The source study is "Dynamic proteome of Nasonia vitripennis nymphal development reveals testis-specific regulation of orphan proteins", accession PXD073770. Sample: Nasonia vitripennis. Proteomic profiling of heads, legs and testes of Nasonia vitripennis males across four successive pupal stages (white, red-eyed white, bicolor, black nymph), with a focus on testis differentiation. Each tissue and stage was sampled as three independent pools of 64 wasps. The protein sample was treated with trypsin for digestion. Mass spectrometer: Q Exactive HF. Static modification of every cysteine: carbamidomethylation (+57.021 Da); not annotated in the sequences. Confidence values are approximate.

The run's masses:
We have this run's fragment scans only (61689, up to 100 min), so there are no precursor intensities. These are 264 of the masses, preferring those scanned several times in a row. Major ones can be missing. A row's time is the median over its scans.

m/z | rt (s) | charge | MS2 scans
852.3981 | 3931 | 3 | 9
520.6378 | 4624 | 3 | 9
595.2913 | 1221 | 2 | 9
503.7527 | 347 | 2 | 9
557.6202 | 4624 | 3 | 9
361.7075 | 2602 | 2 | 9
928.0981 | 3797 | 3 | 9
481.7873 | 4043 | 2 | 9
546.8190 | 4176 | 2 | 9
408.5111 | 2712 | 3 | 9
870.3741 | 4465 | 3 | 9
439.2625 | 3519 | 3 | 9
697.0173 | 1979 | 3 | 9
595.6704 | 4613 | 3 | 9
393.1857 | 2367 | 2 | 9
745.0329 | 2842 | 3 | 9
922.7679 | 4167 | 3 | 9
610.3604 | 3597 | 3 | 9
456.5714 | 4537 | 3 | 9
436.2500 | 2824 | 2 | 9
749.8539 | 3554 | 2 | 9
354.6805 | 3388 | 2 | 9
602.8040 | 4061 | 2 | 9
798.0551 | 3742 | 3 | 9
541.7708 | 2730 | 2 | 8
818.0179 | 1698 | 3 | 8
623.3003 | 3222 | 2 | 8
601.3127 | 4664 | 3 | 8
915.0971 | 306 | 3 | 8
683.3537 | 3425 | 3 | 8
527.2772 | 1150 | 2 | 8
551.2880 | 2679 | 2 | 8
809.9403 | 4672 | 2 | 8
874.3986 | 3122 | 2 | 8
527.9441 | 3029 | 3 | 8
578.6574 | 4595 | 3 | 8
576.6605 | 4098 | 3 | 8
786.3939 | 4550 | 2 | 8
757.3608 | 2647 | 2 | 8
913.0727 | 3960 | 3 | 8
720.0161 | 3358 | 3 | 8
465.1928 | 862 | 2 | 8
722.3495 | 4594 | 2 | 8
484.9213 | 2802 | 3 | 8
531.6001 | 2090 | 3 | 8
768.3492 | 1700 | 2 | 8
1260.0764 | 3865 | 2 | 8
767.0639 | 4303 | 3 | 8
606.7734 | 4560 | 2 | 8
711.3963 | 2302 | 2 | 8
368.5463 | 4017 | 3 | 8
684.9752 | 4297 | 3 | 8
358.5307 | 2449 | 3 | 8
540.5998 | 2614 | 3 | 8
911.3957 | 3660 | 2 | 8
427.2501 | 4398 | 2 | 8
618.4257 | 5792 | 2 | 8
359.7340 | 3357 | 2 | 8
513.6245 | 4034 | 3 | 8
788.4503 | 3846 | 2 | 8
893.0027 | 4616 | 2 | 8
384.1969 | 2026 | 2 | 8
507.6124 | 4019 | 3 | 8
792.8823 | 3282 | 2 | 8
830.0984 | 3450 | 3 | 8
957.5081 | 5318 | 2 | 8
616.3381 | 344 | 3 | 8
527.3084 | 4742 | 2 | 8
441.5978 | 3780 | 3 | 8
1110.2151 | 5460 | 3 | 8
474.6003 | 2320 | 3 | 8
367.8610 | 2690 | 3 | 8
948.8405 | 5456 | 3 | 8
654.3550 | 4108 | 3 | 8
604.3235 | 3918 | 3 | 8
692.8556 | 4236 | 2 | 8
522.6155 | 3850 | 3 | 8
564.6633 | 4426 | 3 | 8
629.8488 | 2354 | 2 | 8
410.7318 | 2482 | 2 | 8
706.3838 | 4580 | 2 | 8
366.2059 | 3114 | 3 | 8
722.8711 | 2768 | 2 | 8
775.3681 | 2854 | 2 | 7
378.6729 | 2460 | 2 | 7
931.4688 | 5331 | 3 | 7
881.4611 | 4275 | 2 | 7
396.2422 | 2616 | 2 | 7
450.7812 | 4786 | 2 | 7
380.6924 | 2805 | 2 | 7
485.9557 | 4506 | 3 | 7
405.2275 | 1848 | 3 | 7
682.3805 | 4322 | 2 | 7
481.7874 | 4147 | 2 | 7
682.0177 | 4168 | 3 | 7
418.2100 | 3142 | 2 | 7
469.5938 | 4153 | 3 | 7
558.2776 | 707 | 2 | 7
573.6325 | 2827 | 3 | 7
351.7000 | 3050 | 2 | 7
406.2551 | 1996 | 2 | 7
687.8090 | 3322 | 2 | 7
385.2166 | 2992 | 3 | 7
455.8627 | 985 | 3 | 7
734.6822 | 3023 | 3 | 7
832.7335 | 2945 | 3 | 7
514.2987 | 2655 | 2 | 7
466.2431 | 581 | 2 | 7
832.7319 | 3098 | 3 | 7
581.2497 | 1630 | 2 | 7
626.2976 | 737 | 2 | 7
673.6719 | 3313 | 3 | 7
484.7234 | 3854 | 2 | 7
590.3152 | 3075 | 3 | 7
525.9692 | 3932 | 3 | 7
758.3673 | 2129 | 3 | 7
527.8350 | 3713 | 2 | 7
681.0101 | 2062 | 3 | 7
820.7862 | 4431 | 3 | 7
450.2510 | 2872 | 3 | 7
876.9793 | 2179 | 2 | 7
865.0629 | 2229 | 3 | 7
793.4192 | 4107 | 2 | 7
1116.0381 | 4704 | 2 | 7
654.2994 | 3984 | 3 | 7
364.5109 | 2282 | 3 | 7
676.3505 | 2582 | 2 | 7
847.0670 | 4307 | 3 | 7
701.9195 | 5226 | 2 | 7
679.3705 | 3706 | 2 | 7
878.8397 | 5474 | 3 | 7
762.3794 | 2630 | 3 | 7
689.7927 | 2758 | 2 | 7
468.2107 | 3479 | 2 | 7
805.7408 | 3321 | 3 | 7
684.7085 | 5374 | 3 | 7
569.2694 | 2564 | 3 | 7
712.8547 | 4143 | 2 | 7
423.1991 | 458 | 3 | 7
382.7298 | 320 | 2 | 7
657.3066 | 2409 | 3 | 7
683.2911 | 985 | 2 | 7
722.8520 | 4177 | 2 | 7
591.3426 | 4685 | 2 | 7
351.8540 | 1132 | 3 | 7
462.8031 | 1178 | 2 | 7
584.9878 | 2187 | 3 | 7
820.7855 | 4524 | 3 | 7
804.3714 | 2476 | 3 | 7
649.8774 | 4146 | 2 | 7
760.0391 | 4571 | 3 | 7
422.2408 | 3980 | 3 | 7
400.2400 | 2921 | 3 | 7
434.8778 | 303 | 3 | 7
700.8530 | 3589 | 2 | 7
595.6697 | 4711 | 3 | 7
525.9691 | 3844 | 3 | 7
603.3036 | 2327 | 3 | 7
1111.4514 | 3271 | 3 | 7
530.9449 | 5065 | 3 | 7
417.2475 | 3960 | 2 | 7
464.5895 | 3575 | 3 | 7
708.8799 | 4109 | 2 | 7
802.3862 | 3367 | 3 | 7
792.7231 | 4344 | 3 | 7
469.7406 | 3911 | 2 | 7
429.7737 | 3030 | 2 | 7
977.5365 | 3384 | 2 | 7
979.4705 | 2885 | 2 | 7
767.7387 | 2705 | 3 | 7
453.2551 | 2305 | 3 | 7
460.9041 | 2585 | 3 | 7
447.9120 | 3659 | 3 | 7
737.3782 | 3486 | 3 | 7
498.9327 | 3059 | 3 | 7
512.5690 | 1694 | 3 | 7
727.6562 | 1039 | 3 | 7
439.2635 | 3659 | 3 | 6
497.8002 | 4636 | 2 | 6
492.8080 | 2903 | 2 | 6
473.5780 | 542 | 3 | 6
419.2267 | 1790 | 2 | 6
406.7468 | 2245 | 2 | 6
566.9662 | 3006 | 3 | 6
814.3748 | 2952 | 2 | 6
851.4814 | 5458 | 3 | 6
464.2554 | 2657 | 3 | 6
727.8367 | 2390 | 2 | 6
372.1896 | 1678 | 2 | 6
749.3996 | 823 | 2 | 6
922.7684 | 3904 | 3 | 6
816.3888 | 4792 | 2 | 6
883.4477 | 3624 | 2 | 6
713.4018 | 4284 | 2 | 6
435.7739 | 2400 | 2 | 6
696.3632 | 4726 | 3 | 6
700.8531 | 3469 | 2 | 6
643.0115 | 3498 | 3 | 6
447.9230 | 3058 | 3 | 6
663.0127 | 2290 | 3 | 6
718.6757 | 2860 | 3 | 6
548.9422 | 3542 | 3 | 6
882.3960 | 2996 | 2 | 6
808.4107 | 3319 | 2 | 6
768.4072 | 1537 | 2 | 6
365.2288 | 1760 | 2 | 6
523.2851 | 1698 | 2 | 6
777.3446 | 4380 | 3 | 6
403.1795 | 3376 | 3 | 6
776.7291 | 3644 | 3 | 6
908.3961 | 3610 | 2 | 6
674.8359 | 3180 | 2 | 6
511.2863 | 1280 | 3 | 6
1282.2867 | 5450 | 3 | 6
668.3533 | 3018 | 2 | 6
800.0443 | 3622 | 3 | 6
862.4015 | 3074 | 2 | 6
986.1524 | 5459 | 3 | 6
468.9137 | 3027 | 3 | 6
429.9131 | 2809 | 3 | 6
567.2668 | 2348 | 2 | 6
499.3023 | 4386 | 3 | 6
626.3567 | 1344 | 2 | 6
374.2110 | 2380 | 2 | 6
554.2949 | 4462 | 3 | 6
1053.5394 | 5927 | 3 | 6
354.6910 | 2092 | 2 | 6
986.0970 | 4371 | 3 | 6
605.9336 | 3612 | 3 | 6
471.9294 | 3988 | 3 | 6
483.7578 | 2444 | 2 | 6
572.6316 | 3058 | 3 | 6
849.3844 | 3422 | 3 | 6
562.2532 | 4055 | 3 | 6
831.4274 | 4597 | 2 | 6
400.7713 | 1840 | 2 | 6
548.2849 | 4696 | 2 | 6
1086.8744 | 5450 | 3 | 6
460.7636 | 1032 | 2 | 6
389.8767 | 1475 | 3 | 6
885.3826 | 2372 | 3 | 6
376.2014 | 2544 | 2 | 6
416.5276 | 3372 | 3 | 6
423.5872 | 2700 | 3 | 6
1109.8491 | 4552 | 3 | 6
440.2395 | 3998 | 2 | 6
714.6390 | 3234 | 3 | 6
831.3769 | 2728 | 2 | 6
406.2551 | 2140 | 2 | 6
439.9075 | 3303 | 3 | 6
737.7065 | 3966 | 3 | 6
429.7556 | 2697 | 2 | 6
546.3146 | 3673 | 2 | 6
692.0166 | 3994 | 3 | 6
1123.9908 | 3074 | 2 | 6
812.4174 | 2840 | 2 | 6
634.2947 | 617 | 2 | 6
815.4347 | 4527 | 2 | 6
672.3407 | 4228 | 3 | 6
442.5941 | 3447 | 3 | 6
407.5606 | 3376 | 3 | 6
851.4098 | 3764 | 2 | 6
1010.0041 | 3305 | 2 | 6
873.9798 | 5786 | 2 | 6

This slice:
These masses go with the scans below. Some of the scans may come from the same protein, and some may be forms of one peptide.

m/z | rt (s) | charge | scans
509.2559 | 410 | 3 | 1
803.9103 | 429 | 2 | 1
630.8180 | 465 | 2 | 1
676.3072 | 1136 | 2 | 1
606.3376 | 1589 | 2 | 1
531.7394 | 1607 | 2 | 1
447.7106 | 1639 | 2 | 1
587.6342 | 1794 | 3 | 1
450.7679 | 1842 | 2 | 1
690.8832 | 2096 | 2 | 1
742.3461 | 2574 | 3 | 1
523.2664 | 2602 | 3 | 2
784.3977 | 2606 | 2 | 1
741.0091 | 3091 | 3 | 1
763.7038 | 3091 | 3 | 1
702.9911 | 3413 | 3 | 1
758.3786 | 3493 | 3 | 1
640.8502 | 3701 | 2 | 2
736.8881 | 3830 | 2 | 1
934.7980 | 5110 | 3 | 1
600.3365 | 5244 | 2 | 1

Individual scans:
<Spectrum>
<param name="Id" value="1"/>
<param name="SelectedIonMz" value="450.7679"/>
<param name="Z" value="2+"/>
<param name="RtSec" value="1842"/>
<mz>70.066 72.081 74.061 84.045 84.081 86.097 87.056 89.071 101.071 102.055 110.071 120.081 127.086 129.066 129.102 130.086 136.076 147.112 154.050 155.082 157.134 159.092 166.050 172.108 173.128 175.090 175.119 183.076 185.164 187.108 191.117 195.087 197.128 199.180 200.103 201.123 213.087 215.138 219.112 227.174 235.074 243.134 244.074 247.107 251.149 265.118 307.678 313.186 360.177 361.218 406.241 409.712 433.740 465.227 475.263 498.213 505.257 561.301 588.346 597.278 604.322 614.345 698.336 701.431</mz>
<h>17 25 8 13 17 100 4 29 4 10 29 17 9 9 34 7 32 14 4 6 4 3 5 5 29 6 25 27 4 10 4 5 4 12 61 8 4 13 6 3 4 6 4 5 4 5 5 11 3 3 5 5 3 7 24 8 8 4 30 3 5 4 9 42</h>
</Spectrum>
What each peak is: 86.10 = L/I immonium; 200.10 = b2; 701.43 = y6; 588.35 = y5; 183.08 = b2-NH3; 72.08 = V immonium; 175.12 = y1; 475.26 = y4; 84.05 = Q-NH3 immonium; 199.18 = int LI-CO; 313.19 = b3; 187.11 = int SV; 172.11 = a2; 406.24 = y7-H2O^2; 87.06 = N immonium; 101.07 = Q immonium; 361.22 = y3; 227.17 = int LI
Candidates, best first:
1. AQLINSVR (high)

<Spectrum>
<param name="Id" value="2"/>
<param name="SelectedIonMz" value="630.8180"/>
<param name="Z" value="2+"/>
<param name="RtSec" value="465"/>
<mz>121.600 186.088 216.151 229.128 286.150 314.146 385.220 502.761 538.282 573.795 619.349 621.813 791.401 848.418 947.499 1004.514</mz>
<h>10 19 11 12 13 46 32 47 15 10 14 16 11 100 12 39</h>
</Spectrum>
What each peak is: 848.42 = y9; 502.76 = y11^2; 314.15 = b5; 1004.51 = y11; 186.09 = b3; 621.81 = prec-H2O^2; 538.28 = y12^2; 619.35 = y6; 286.15 = a5; 947.50 = y10; 791.40 = y8; 573.80 = y13^2
Candidates, best first:
1. GGAAGVGGDKTTGGR (high)

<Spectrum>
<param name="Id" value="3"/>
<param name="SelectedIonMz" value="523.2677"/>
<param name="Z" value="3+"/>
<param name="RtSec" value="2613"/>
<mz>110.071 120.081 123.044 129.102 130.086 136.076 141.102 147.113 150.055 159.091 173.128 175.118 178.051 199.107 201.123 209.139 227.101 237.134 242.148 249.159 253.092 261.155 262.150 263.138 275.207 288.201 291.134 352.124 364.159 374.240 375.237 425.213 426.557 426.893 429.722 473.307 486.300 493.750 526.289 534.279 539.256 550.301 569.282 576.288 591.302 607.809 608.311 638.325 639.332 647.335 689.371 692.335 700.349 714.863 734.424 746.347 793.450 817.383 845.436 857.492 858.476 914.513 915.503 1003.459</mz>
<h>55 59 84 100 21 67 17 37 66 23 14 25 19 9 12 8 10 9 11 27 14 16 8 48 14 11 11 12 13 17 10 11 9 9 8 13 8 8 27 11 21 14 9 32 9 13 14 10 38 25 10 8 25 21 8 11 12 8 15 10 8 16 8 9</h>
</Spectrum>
What each peak is: 129.10 = y1-H2O; 120.08 = F immonium; 147.11 = y1; 130.09 = y1-NH3; 374.24 = y3; 261.16 = y2; 473.31 = y4; 734.42 = y6
Candidates, best first:
1. KNNFNTDNFVLNK (fairly high)

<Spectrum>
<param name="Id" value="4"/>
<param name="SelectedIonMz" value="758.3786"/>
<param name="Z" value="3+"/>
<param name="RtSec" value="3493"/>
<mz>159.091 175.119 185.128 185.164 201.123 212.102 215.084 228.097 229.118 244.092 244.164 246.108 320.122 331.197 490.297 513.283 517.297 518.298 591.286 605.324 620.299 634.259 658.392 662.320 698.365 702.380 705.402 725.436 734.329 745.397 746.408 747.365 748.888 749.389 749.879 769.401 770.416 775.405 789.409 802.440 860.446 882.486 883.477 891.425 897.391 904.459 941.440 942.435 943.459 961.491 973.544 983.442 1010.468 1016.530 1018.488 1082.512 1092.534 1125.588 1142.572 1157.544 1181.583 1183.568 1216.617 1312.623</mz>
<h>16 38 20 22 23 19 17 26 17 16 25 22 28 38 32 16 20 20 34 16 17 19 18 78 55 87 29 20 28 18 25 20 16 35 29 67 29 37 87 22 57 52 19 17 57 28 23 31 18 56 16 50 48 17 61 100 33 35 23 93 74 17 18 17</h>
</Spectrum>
What each peak is: 1082.51 = b9; 702.38 = y6; 789.41 = y7; 1181.58 = b10; 860.45 = y8; 961.49 = y9; 983.44 = b8; 175.12 = y1; 1092.53 = y10; 490.30 = y4; 185.16 = a2; 1312.62 = b11; 513.28 = b4; 605.32 = y5
Candidates, best first:
1. VIYHPEEDVVMTASPDTTIR (high)

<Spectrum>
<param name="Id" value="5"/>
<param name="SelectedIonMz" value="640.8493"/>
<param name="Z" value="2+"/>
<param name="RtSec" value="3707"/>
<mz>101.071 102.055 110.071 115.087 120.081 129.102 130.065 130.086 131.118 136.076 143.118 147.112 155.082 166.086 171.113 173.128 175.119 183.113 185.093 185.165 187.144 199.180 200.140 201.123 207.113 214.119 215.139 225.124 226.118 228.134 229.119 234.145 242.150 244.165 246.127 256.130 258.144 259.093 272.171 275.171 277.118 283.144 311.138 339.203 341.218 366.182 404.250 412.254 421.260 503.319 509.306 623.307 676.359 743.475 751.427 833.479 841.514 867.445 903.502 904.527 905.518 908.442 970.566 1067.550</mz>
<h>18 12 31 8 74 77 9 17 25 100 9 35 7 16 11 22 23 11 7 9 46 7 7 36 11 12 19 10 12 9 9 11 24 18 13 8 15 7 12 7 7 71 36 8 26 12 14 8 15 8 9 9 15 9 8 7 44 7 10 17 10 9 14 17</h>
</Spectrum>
What each peak is: 136.08 = Y immonium; 129.10 = y1-H2O; 120.08 = F immonium; 283.14 = a2; 841.51 = y8; 311.14 = b2; 147.11 = y1; 341.22 = int QLV; 101.07 = Q immonium; 130.09 = y1-NH3; 421.26 = y8^2; 258.14 = int AVS; 404.25 = y4; 970.57 = y9; 102.06 = E immonium; 234.15 = y2; 509.31 = int PQLVA; 503.32 = y5; 339.20 = int PQL; 412.25 = y8-H2O^2
Candidates, best first:
1. YFEPQLVAVSK (high)

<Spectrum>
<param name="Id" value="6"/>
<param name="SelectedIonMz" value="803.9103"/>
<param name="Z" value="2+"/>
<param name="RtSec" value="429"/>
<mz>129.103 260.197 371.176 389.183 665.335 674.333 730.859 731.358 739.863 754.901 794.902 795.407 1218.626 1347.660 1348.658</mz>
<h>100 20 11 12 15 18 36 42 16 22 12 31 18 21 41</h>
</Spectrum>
What each peak is: no assignments
Candidates, best first: unknown

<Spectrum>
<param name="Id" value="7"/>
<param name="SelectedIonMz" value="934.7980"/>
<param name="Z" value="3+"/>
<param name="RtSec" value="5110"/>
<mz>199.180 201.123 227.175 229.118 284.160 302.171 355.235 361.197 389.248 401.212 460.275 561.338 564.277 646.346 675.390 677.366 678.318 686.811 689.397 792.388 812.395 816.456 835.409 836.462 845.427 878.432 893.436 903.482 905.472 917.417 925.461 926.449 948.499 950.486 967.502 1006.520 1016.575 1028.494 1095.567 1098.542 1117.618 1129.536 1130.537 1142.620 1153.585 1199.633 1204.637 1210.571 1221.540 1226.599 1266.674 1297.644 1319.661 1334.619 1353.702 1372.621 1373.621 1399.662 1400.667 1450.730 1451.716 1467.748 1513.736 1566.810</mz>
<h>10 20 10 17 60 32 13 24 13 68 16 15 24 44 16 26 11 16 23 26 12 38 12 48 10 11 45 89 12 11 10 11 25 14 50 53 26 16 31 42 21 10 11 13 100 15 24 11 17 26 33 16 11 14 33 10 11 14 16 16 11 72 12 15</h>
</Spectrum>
What each peak is: no assignments
Candidates, best first: no confident match
A peptide near this m/z would explain some peaks: VEQDAEDKITQDMAQMMFQTATLR (3+), giving 229.12 = b2; 389.25 = y3; 561.34 = y5; 689.40 = y6; 836.46 = y7; 967.50 = y8; 1028.49 = b9; 1098.54 = y9; 1129.54 = b10; 1226.60 = y10; 1297.64 = y11; 1372.62 = b12

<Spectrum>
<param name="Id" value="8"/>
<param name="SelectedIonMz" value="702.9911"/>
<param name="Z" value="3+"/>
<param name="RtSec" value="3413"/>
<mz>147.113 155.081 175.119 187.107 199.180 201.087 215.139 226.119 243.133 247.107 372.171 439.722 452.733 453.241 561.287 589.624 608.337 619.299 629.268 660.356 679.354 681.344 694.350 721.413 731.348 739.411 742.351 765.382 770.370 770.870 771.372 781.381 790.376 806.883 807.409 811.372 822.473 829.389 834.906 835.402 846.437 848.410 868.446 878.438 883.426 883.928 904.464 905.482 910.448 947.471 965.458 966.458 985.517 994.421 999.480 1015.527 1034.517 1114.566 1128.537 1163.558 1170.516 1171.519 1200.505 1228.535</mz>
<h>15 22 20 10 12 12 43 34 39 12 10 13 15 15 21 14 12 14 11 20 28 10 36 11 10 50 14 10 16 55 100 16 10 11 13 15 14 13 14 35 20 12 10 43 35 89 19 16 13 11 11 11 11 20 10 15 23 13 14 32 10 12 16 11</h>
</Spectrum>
What each peak is: 878.44 = y7; 694.35 = y5; 175.12 = y1; 994.42 = b9; 781.38 = y6; 439.72 = y7^2; 947.47 = y8-H2O; 966.46 = y8 isotope; 1228.54 = b11; 965.46 = y8
Candidates, best first:
1. DSFDRNTSAFSPSLEYNR isolated at M+1 (fairly high)

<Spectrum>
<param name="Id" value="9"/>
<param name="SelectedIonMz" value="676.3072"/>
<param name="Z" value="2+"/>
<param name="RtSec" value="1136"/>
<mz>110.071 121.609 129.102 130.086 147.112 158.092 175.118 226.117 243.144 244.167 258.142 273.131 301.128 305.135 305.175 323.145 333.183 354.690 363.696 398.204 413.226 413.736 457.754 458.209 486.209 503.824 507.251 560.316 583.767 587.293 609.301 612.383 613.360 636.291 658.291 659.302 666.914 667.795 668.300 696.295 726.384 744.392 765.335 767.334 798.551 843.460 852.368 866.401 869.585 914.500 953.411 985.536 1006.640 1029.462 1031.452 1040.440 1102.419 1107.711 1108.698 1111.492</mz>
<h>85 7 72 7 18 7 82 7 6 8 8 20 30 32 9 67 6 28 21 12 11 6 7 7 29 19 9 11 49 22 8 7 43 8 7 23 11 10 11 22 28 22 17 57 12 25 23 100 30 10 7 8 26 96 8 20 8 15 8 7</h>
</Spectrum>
What each peak is: 866.40 = y8; 1029.46 = y9; 110.07 = H immonium; 175.12 = y1; 323.15 = b3; 767.33 = y7; 583.77 = y10^2; 305.14 = b3-H2O; 301.13 = int HY; 486.21 = b4; 696.30 = y6; 668.30 = prec-NH3^2 isotope; 667.80 = prec-NH3^2; 258.14 = int VAS; 158.09 = a2
Candidates, best first:
1. NAHYVASTSMDR (high)

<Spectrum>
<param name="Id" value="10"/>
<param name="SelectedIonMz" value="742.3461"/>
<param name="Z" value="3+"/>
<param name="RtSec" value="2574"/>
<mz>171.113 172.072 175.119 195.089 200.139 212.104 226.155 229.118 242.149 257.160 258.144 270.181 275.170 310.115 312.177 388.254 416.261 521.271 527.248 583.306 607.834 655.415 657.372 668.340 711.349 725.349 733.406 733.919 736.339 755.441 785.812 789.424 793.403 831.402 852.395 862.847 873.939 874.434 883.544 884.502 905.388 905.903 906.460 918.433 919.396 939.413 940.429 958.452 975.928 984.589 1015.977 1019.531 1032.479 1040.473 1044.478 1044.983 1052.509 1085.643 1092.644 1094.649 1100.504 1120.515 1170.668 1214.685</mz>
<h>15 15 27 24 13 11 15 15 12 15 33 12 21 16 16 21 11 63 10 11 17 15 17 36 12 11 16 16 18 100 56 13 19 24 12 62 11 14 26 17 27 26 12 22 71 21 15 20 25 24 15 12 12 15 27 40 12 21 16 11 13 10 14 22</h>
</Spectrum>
What each peak is: 919.40 = b15^2; 862.85 = b14^2; 785.81 = b12^2; 1044.98 = y17^2 isotope; 258.14 = y2-NH3; 1044.48 = y17^2; 975.93 = b16^2; 195.09 = b2; 388.25 = y3; 275.17 = y2; 958.45 = y15^2; 736.34 = prec-H2O^3; 310.12 = b3; 1015.98 = y16^2; 257.16 = y2-H2O; 655.42 = y6
Candidates, best first:
1. HGDFYNCQDRYNPGILQK (fairly high)
Apparently also in the isolation window: GLVETTKPLEIQR (2+), giving 171.11 = b2; 175.12 = y1; 270.18 = b3; 416.26 = y3; 755.44 = y6; 984.59 = y8

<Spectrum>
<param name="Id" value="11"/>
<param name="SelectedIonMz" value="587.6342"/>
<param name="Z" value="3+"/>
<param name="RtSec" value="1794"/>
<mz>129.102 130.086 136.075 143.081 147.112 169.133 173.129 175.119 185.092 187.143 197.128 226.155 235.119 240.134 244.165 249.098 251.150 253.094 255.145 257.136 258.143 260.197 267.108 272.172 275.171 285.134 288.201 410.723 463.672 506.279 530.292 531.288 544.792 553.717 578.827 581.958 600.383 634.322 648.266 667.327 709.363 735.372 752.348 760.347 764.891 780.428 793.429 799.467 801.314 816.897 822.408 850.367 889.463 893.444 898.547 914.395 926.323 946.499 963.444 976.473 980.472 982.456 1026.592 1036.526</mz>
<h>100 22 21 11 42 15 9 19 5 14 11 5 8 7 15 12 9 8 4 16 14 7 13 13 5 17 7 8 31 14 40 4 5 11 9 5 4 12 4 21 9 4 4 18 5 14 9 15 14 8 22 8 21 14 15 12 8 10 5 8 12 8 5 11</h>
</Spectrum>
What each peak is: 129.10 = y1-H2O; 147.11 = y1; 130.09 = y1-NH3; 667.33 = y14^2; 760.35 = y15^2; 816.90 = y16^2; 581.96 = prec-NH3^3
Candidates, best first:
1. KLWGVDEGGSKDEGGVK (fairly high)
2. KPTIDDCERLSGELK (very low)
The evidence is split between these peptides.
Apparently also in the isolation window: HFSDGEQIIK (2+), giving 260.20 = y2; 285.13 = b2; 801.31 = b7; 889.46 = y8; 914.40 = b8; 1036.53 = y9

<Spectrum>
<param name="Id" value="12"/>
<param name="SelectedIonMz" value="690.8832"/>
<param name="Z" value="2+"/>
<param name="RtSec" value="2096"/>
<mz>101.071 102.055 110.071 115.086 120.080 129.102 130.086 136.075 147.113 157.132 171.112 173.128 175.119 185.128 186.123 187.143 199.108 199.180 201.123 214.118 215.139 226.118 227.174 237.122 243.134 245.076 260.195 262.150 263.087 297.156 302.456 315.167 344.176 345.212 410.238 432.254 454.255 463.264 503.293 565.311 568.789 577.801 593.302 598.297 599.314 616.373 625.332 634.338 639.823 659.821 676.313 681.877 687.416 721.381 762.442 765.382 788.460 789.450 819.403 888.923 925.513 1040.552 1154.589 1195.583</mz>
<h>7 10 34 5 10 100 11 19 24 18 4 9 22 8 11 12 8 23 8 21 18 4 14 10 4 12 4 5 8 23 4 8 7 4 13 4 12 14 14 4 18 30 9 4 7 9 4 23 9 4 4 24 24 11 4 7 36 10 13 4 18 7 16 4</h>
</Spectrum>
What each peak is: 788.46 = y8; 110.07 = H immonium; 577.80 = y11^2; 681.88 = prec-H2O^2; 687.42 = y7; 199.18 = a2; 634.34 = y12^2; 175.12 = y1; 925.51 = y9; 157.13 = int AL-CO; 568.79 = y11-H2O^2; 1154.59 = y11; 503.29 = y5; 463.26 = y9^2; 227.17 = b2; 454.26 = y9-H2O^2; 616.37 = y6; 593.30 = b5; 185.13 = int AL; 765.38 = b7; 1040.55 = y10; 432.25 = y4; 565.31 = a5; 625.33 = y12-H2O^2
Candidates, best first:
1. ILNDHTALATGVR (high)

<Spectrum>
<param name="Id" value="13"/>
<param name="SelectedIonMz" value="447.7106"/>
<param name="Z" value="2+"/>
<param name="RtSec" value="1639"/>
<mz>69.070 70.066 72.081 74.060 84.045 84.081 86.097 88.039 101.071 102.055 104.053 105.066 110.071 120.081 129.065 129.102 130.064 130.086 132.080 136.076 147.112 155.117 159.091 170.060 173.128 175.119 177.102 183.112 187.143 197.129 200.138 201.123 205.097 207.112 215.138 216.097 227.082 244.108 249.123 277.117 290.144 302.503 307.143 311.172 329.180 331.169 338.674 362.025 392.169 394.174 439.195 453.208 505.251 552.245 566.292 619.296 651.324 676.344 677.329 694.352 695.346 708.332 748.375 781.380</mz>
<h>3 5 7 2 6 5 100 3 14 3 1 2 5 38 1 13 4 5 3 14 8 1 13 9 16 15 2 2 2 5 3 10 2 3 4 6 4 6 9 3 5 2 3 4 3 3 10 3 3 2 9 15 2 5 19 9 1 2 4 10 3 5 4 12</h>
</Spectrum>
What each peak is: 129.10 = y1-H2O; 159.09 = W immonium; 439.20 = prec-NH3^2; 147.11 = y1; 72.08 = V immonium; 244.11 = b2; 552.25 = y5; 84.08 = K-NH3 immonium; 708.33 = y7; 130.09 = y1-NH3; 307.14 = y2; 74.06 = T immonium; 394.17 = y3
Candidates, best first:
1. WGVGTSCK (fairly high)
Apparently also in the isolation window: ISQLYDR (2+), giving 175.12 = y1; 201.12 = b2; 290.14 = y2; 329.18 = b3; 453.21 = y3; 566.29 = y4; 694.35 = y5; 781.38 = y6

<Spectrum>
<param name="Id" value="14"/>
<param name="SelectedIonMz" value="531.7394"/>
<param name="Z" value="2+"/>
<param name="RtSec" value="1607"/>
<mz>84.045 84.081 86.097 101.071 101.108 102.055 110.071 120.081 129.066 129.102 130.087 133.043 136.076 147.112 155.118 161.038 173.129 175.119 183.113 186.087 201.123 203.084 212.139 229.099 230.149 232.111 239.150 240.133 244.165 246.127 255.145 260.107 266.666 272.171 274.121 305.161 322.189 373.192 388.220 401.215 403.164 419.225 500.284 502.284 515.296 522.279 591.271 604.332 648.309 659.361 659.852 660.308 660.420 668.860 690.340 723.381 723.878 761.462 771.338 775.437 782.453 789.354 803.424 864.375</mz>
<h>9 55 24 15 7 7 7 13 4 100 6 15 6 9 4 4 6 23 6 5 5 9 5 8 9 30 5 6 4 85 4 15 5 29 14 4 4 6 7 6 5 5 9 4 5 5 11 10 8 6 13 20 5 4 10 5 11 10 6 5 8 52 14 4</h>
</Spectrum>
What each peak is: 246.13 = a2; 789.35 = y6; 272.17 = y2; 86.10 = L/I immonium; 175.12 = y1; 660.31 = y5; 133.04 = a1; 274.12 = b2; 84.05 = E-H2O immonium; 500.28 = y4; 102.06 = E immonium; 401.22 = y3; 771.34 = y6-H2O; 403.16 = b3; 255.15 = y2-NH3
Candidates, best first:
1. CIECVEPR (high)
Apparently also in the isolation window: CVLVGDGGTGK (2+), giving 147.11 = y1; 260.11 = b2; 373.19 = b3; 419.23 = y5; 591.27 = y7; 690.34 = y8; 803.42 = y9

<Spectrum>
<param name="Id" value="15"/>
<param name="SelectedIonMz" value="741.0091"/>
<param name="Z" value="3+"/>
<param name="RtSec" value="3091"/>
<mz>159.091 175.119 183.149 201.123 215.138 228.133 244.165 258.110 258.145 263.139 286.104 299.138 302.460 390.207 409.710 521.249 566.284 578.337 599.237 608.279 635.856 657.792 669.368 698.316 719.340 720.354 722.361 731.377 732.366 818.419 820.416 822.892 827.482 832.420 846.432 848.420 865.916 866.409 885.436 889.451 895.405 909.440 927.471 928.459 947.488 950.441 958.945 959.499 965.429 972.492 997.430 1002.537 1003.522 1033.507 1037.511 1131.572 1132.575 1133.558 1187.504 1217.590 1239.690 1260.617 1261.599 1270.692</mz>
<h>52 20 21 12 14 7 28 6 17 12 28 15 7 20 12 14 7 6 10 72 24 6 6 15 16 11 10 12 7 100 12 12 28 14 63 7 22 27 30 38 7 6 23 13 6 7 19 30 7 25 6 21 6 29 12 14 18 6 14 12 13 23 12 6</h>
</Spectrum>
What each peak is: 818.42 = y8; 608.28 = y6; 159.09 = W immonium; 1033.51 = y10; 286.10 = b3-H2O; 865.92 = y17^2; 175.12 = y1; 390.21 = y4; 958.95 = y18^2; 1132.58 = y11; 258.15 = int AVS; 719.34 = y14-H2O^2; 1187.50 = b11; 521.25 = y5; 928.46 = y9-H2O; 409.71 = y8^2; 950.44 = y18-NH3^2
Candidates, best first:
1. DSTWSTSDHAVSQPISMGTGR isolated at M+1 (fairly high)

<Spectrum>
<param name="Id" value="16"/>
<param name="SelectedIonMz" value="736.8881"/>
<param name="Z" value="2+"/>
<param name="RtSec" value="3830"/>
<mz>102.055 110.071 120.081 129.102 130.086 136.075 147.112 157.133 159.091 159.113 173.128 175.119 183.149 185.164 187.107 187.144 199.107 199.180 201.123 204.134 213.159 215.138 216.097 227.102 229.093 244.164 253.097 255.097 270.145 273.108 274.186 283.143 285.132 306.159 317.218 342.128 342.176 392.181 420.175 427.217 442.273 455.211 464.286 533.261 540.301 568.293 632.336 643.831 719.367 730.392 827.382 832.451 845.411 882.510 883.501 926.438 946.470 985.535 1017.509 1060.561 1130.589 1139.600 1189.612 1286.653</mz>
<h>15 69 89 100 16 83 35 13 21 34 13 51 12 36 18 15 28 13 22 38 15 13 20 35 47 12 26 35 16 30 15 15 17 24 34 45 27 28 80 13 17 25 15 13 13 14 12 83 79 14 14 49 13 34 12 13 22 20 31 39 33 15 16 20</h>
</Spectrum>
What each peak is: 643.83 = y11^2; 719.37 = y6; 175.12 = y1; 832.45 = y7; 342.13 = int PED; 1060.56 = y9; 159.11 = a2; 455.21 = int PEDL; 1286.65 = y11; 187.11 = b2; 1189.61 = y10; 102.06 = E immonium; 568.29 = int PEDLL; 632.34 = y5
Candidates, best first:
1. SVPEDLLSQESIR (fairly high)

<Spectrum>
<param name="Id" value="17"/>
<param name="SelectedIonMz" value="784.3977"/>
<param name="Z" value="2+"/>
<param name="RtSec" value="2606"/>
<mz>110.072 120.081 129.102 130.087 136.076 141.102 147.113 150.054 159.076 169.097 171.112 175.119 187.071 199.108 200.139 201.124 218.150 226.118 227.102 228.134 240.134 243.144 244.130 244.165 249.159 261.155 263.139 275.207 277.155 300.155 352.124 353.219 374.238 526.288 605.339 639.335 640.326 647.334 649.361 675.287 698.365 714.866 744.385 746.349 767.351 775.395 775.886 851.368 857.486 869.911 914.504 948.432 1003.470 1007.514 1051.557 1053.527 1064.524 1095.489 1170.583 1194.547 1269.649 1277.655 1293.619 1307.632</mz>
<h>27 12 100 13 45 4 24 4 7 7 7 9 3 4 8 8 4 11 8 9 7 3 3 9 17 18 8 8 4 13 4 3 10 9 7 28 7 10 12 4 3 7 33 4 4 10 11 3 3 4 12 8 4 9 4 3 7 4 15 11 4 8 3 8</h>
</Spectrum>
Same neutral mass as scan 3, at another charge and at about the same time. Shared peaks include that scan's y1, y2 and y3.
What each peak is: 129.10 = y1-H2O; 147.11 = y1; 261.16 = y2; 130.09 = y1-NH3; 120.08 = F immonium; 226.12 = b2-NH3; 1194.55 = b10; 775.89 = prec-NH3^2; 775.40 = prec-H2O^2; 374.24 = y3; 1307.63 = b11; 1064.52 = y9; 1095.49 = b9; 244.13 = y2-NH3; 243.14 = b2
Candidates, best first:
1. KNNFNTDNFVLNK (high)

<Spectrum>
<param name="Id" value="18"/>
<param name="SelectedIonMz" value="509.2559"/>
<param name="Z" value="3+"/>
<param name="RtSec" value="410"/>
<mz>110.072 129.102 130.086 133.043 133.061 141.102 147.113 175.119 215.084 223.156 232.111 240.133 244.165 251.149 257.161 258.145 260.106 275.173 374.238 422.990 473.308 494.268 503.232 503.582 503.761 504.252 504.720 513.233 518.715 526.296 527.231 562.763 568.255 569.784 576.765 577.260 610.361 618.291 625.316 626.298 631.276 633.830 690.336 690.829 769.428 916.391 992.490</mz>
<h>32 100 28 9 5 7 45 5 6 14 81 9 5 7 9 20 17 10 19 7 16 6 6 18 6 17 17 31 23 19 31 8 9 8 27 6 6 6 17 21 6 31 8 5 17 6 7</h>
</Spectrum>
What each peak is: 129.10 = y1-H2O; 232.11 = a2; 147.11 = y1; 110.07 = H immonium; 527.23 = b9^2; 633.83 = y11^2; 130.09 = y1-NH3; 576.77 = b10^2; 518.72 = b9-NH3^2; 626.30 = b11^2; 258.15 = y2-NH3; 374.24 = y3; 503.58 = prec-NH3^3; 625.32 = y11-NH3^2; 260.11 = b2; 473.31 = y4; 275.17 = y2; 133.04 = a1; 257.16 = y2-H2O; 568.26 = b10-NH3^2; 569.78 = y10^2; 690.34 = b12^2; 503.76 = y9-NH3^2; 503.23 = b4; 610.36 = y5; 916.39 = b8
Candidates, best first:
1. CVKDQNGNHVVQK (high)

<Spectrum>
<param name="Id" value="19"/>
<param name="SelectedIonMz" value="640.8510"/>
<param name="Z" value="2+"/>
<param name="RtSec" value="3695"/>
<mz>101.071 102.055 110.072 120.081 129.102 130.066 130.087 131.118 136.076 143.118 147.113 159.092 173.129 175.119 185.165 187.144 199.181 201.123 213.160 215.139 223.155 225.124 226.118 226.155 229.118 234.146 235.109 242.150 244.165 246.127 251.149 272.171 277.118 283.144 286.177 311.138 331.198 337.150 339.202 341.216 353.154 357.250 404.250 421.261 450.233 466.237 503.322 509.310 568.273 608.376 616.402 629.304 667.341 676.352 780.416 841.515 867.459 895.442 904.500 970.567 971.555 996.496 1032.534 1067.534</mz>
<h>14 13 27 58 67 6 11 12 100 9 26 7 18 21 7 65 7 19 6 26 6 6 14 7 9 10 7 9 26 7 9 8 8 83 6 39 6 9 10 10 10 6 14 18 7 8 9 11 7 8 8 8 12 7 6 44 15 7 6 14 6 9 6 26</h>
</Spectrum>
The same precursor as scan 5 and at about the same time. Shared peaks include that scan's b2, y1, y2, y4, y5, y8, y8^2 and y9.
What each peak is: 136.08 = Y immonium; 283.14 = a2; 129.10 = y1-H2O; 120.08 = F immonium; 841.52 = y8; 311.14 = b2; 147.11 = y1; 421.26 = y8^2; 101.07 = Q immonium; 404.25 = y4; 970.57 = y9; 226.12 = int PQ; 102.06 = E immonium; 130.09 = y1-NH3; 509.31 = int PQLVA; 339.20 = int PQL; 234.15 = y2; 341.22 = int QLV; 242.15 = int QL; 503.32 = y5; 616.40 = y6; 277.12 = int FE; 608.38 = int PQLVAV; 185.17 = int LV-CO; 213.16 = int LV
Candidates, best first:
1. YFEPQLVAVSK (high)
Apparently also in the isolation window: TLAESLVTEYR (2+), giving 175.12 = y1; 215.14 = b2; 286.18 = b3; 568.27 = y4; 667.34 = y5; 867.46 = y7; 996.50 = y8; 1067.53 = y9

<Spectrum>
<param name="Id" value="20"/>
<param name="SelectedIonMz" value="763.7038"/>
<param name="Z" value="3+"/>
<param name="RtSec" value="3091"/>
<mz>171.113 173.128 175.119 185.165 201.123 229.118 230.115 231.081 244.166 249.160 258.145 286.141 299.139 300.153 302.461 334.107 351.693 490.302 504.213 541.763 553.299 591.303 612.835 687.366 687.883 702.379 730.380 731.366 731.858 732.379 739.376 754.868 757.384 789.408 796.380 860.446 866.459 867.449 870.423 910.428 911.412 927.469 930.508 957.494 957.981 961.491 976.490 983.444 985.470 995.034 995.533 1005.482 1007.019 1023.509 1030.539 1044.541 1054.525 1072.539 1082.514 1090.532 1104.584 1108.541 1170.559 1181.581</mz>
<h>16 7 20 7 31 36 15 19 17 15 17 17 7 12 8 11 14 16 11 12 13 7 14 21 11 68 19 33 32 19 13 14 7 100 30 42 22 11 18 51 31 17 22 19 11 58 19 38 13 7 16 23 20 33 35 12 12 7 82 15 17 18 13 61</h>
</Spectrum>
Relative to scan 4, this peptide measures about 15.98 Da heavier. Shared peaks include that scan's b9, b10, y1, y4, y6, y7, y8 and y9.
What each peak is: 789.41 = y7; 1082.51 = b9; 702.38 = y6; 1181.58 = b10; 961.49 = y9; 860.45 = y8; 983.44 = b8; 175.12 = y1; 1108.54 = y10; 490.30 = y4; 1090.53 = y10-H2O; 351.69 = y6^2; 739.38 = b6; 541.76 = b9^2; 1054.53 = a9; 185.17 = a2; 591.30 = b10^2
Candidates, best first:
1. VIYHPEEDVVM(ox)TASPDTTIR (high)

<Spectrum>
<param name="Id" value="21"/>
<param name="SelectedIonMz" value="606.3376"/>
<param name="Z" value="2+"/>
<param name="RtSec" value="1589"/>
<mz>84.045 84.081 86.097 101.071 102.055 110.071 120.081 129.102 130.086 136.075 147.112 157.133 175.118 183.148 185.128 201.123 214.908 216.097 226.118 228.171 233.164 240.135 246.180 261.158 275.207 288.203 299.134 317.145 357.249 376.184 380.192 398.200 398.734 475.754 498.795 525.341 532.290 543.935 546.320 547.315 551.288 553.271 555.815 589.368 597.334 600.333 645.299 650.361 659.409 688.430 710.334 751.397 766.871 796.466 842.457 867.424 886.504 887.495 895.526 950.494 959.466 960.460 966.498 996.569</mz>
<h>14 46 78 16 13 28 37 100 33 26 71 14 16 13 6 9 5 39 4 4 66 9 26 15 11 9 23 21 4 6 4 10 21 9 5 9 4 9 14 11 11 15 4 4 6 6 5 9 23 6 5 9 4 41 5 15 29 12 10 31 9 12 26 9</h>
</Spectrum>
What each peak is: 129.10 = y1-H2O; 86.10 = L/I immonium; 147.11 = y1; 84.08 = K-NH3 immonium; 796.47 = y7; 216.10 = b2; 130.09 = y1-NH3; 110.07 = H immonium; 246.18 = y2; 966.50 = b9; 659.41 = y6; 299.13 = b3-H2O; 398.73 = y7^2; 317.15 = b3; 867.42 = b8; 553.27 = b5; 546.32 = y5; 895.53 = y8; 398.20 = b4-H2O; 996.57 = y9; 201.12 = int TV; 597.33 = prec-H2O^2; 498.80 = y9^2; 555.82 = y10^2; 228.17 = y2-H2O
Candidates, best first:
1. TNTVHLSNVVK (fairly high)

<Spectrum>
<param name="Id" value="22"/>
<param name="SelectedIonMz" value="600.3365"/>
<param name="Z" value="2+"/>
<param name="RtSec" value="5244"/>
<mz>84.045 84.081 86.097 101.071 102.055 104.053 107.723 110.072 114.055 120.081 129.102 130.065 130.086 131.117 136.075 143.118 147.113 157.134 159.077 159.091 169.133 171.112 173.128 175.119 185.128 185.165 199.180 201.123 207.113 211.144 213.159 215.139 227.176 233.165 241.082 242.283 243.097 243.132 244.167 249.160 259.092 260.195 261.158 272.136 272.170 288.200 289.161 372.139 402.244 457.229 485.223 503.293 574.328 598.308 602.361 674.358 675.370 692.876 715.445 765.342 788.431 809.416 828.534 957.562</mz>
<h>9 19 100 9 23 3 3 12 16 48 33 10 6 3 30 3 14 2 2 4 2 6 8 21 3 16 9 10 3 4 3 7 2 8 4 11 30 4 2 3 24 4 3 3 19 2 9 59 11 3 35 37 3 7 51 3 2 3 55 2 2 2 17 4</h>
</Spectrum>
What each peak is: 86.10 = L/I immonium; 372.14 = b3; 715.45 = y6; 602.36 = y5; 503.29 = y4; 485.22 = b4; 243.10 = b2; 259.09 = int EE; 102.06 = E immonium; 175.12 = y1; 828.53 = y7; 185.17 = int LV-CO; 114.06 = b1; 402.24 = y3; 201.12 = int VT; 199.18 = int LL-CO; 84.05 = E-H2O immonium; 289.16 = y2; 173.13 = int VT-CO; 215.14 = int TL; 598.31 = b5; 241.08 = int EE-H2O; 243.13 = int EL; 957.56 = y8; 457.23 = a4; 272.14 = y2-NH3; 213.16 = int LV; 227.18 = int LL
Candidates, best first:
1. (ac)-AEELLVTLNR (high)

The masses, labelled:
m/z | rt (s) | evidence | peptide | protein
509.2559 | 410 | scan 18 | CVKDQNGNHVVQK | PUM-HD domain-containing protein (A0A7M7QF87)
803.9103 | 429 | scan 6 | unknown | -
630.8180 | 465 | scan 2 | GGAAGVGGDKTTGGR | PUM-HD domain-containing protein (A0A7M7QF87)
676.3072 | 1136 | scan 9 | NAHYVASTSMDR | Pre-mRNA-processing factor 19 (A0A7M7Q106)
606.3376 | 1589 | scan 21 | TNTVHLSNVVK | Putative alpha-L-fucosidase (A0A7M7LJH5)
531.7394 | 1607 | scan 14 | CIECVEPR | PUM-HD domain-containing protein (A0A7M7QF87)
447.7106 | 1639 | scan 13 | WGVGTSCK | Putative alpha-L-fucosidase (A0A7M7LJH5)
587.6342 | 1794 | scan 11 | KLWGVDEGGSKDEGGVK | PUM-HD domain-containing protein (A0A7M7QF87)
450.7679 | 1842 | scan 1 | AQLINSVR | PUM-HD domain-containing protein (A0A7M7QF87)
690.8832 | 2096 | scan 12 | ILNDHTALATGVR | Pre-mRNA-processing factor 19 (A0A7M7Q106)
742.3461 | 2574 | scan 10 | HGDFYNCQDRYNPGILQK | Putative alpha-L-fucosidase (A0A7M7LJH5)
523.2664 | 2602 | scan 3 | KNNFNTDNFVLNK | Putative alpha-L-fucosidase (A0A7M7LJH5)
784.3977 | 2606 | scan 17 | KNNFNTDNFVLNK | Putative alpha-L-fucosidase (A0A7M7LJH5)
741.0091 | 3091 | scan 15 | DSTWSTSDHAVSQPISMGTGR isolated at M+1 | PUM-HD domain-containing protein (A0A7M7QF87)
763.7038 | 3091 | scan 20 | VIYHPEEDVVM(ox)TASPDTTIR | Pre-mRNA-processing factor 19 (A0A7M7Q106)
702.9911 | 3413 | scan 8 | DSFDRNTSAFSPSLEYNR isolated at M+1 | PUM-HD domain-containing protein (A0A7M7QF87)
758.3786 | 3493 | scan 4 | VIYHPEEDVVMTASPDTTIR | Pre-mRNA-processing factor 19 (A0A7M7Q106)
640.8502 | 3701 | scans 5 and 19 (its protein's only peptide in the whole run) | YFEPQLVAVSK | Pyridoxal phosphate homeostasis protein (A0A7M7LMP5) (rests on one peptide)
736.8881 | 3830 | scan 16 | SVPEDLLSQESIR | Pre-mRNA-processing factor 19 (A0A7M7Q106)
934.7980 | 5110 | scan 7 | unknown | -
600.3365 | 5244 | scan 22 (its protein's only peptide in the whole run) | (ac)-AEELLVTLNR | PH and SEC7 domain-containing protein 4 (A0A7M7H3B7) (rests on one peptide)

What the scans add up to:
- Scans 1, 2, 8, 11, 14, 15 and 18: 7 peptides of PUM-HD domain-containing protein (A0A7M7QF87). These scans cover residues 203-219, 233-253, 747-764, 856-870, 1005-1025 and 1100-1107 of its 1252 residues.
- Scans 3, 10, 13, 17 and 21: 4 peptides of Putative alpha-L-fucosidase (100121222, A0A7M7LJH5). These scans cover residues 210-222, 277-302 and 418-428 of its 477 residues.
- Scans 4, 9, 12, 16 and 20: 4 peptides of Pre-mRNA-processing factor 19 (A0A7M7Q106). These scans cover residues 192-204, 269-288, 468-480 and 484-495 of its 503 residues.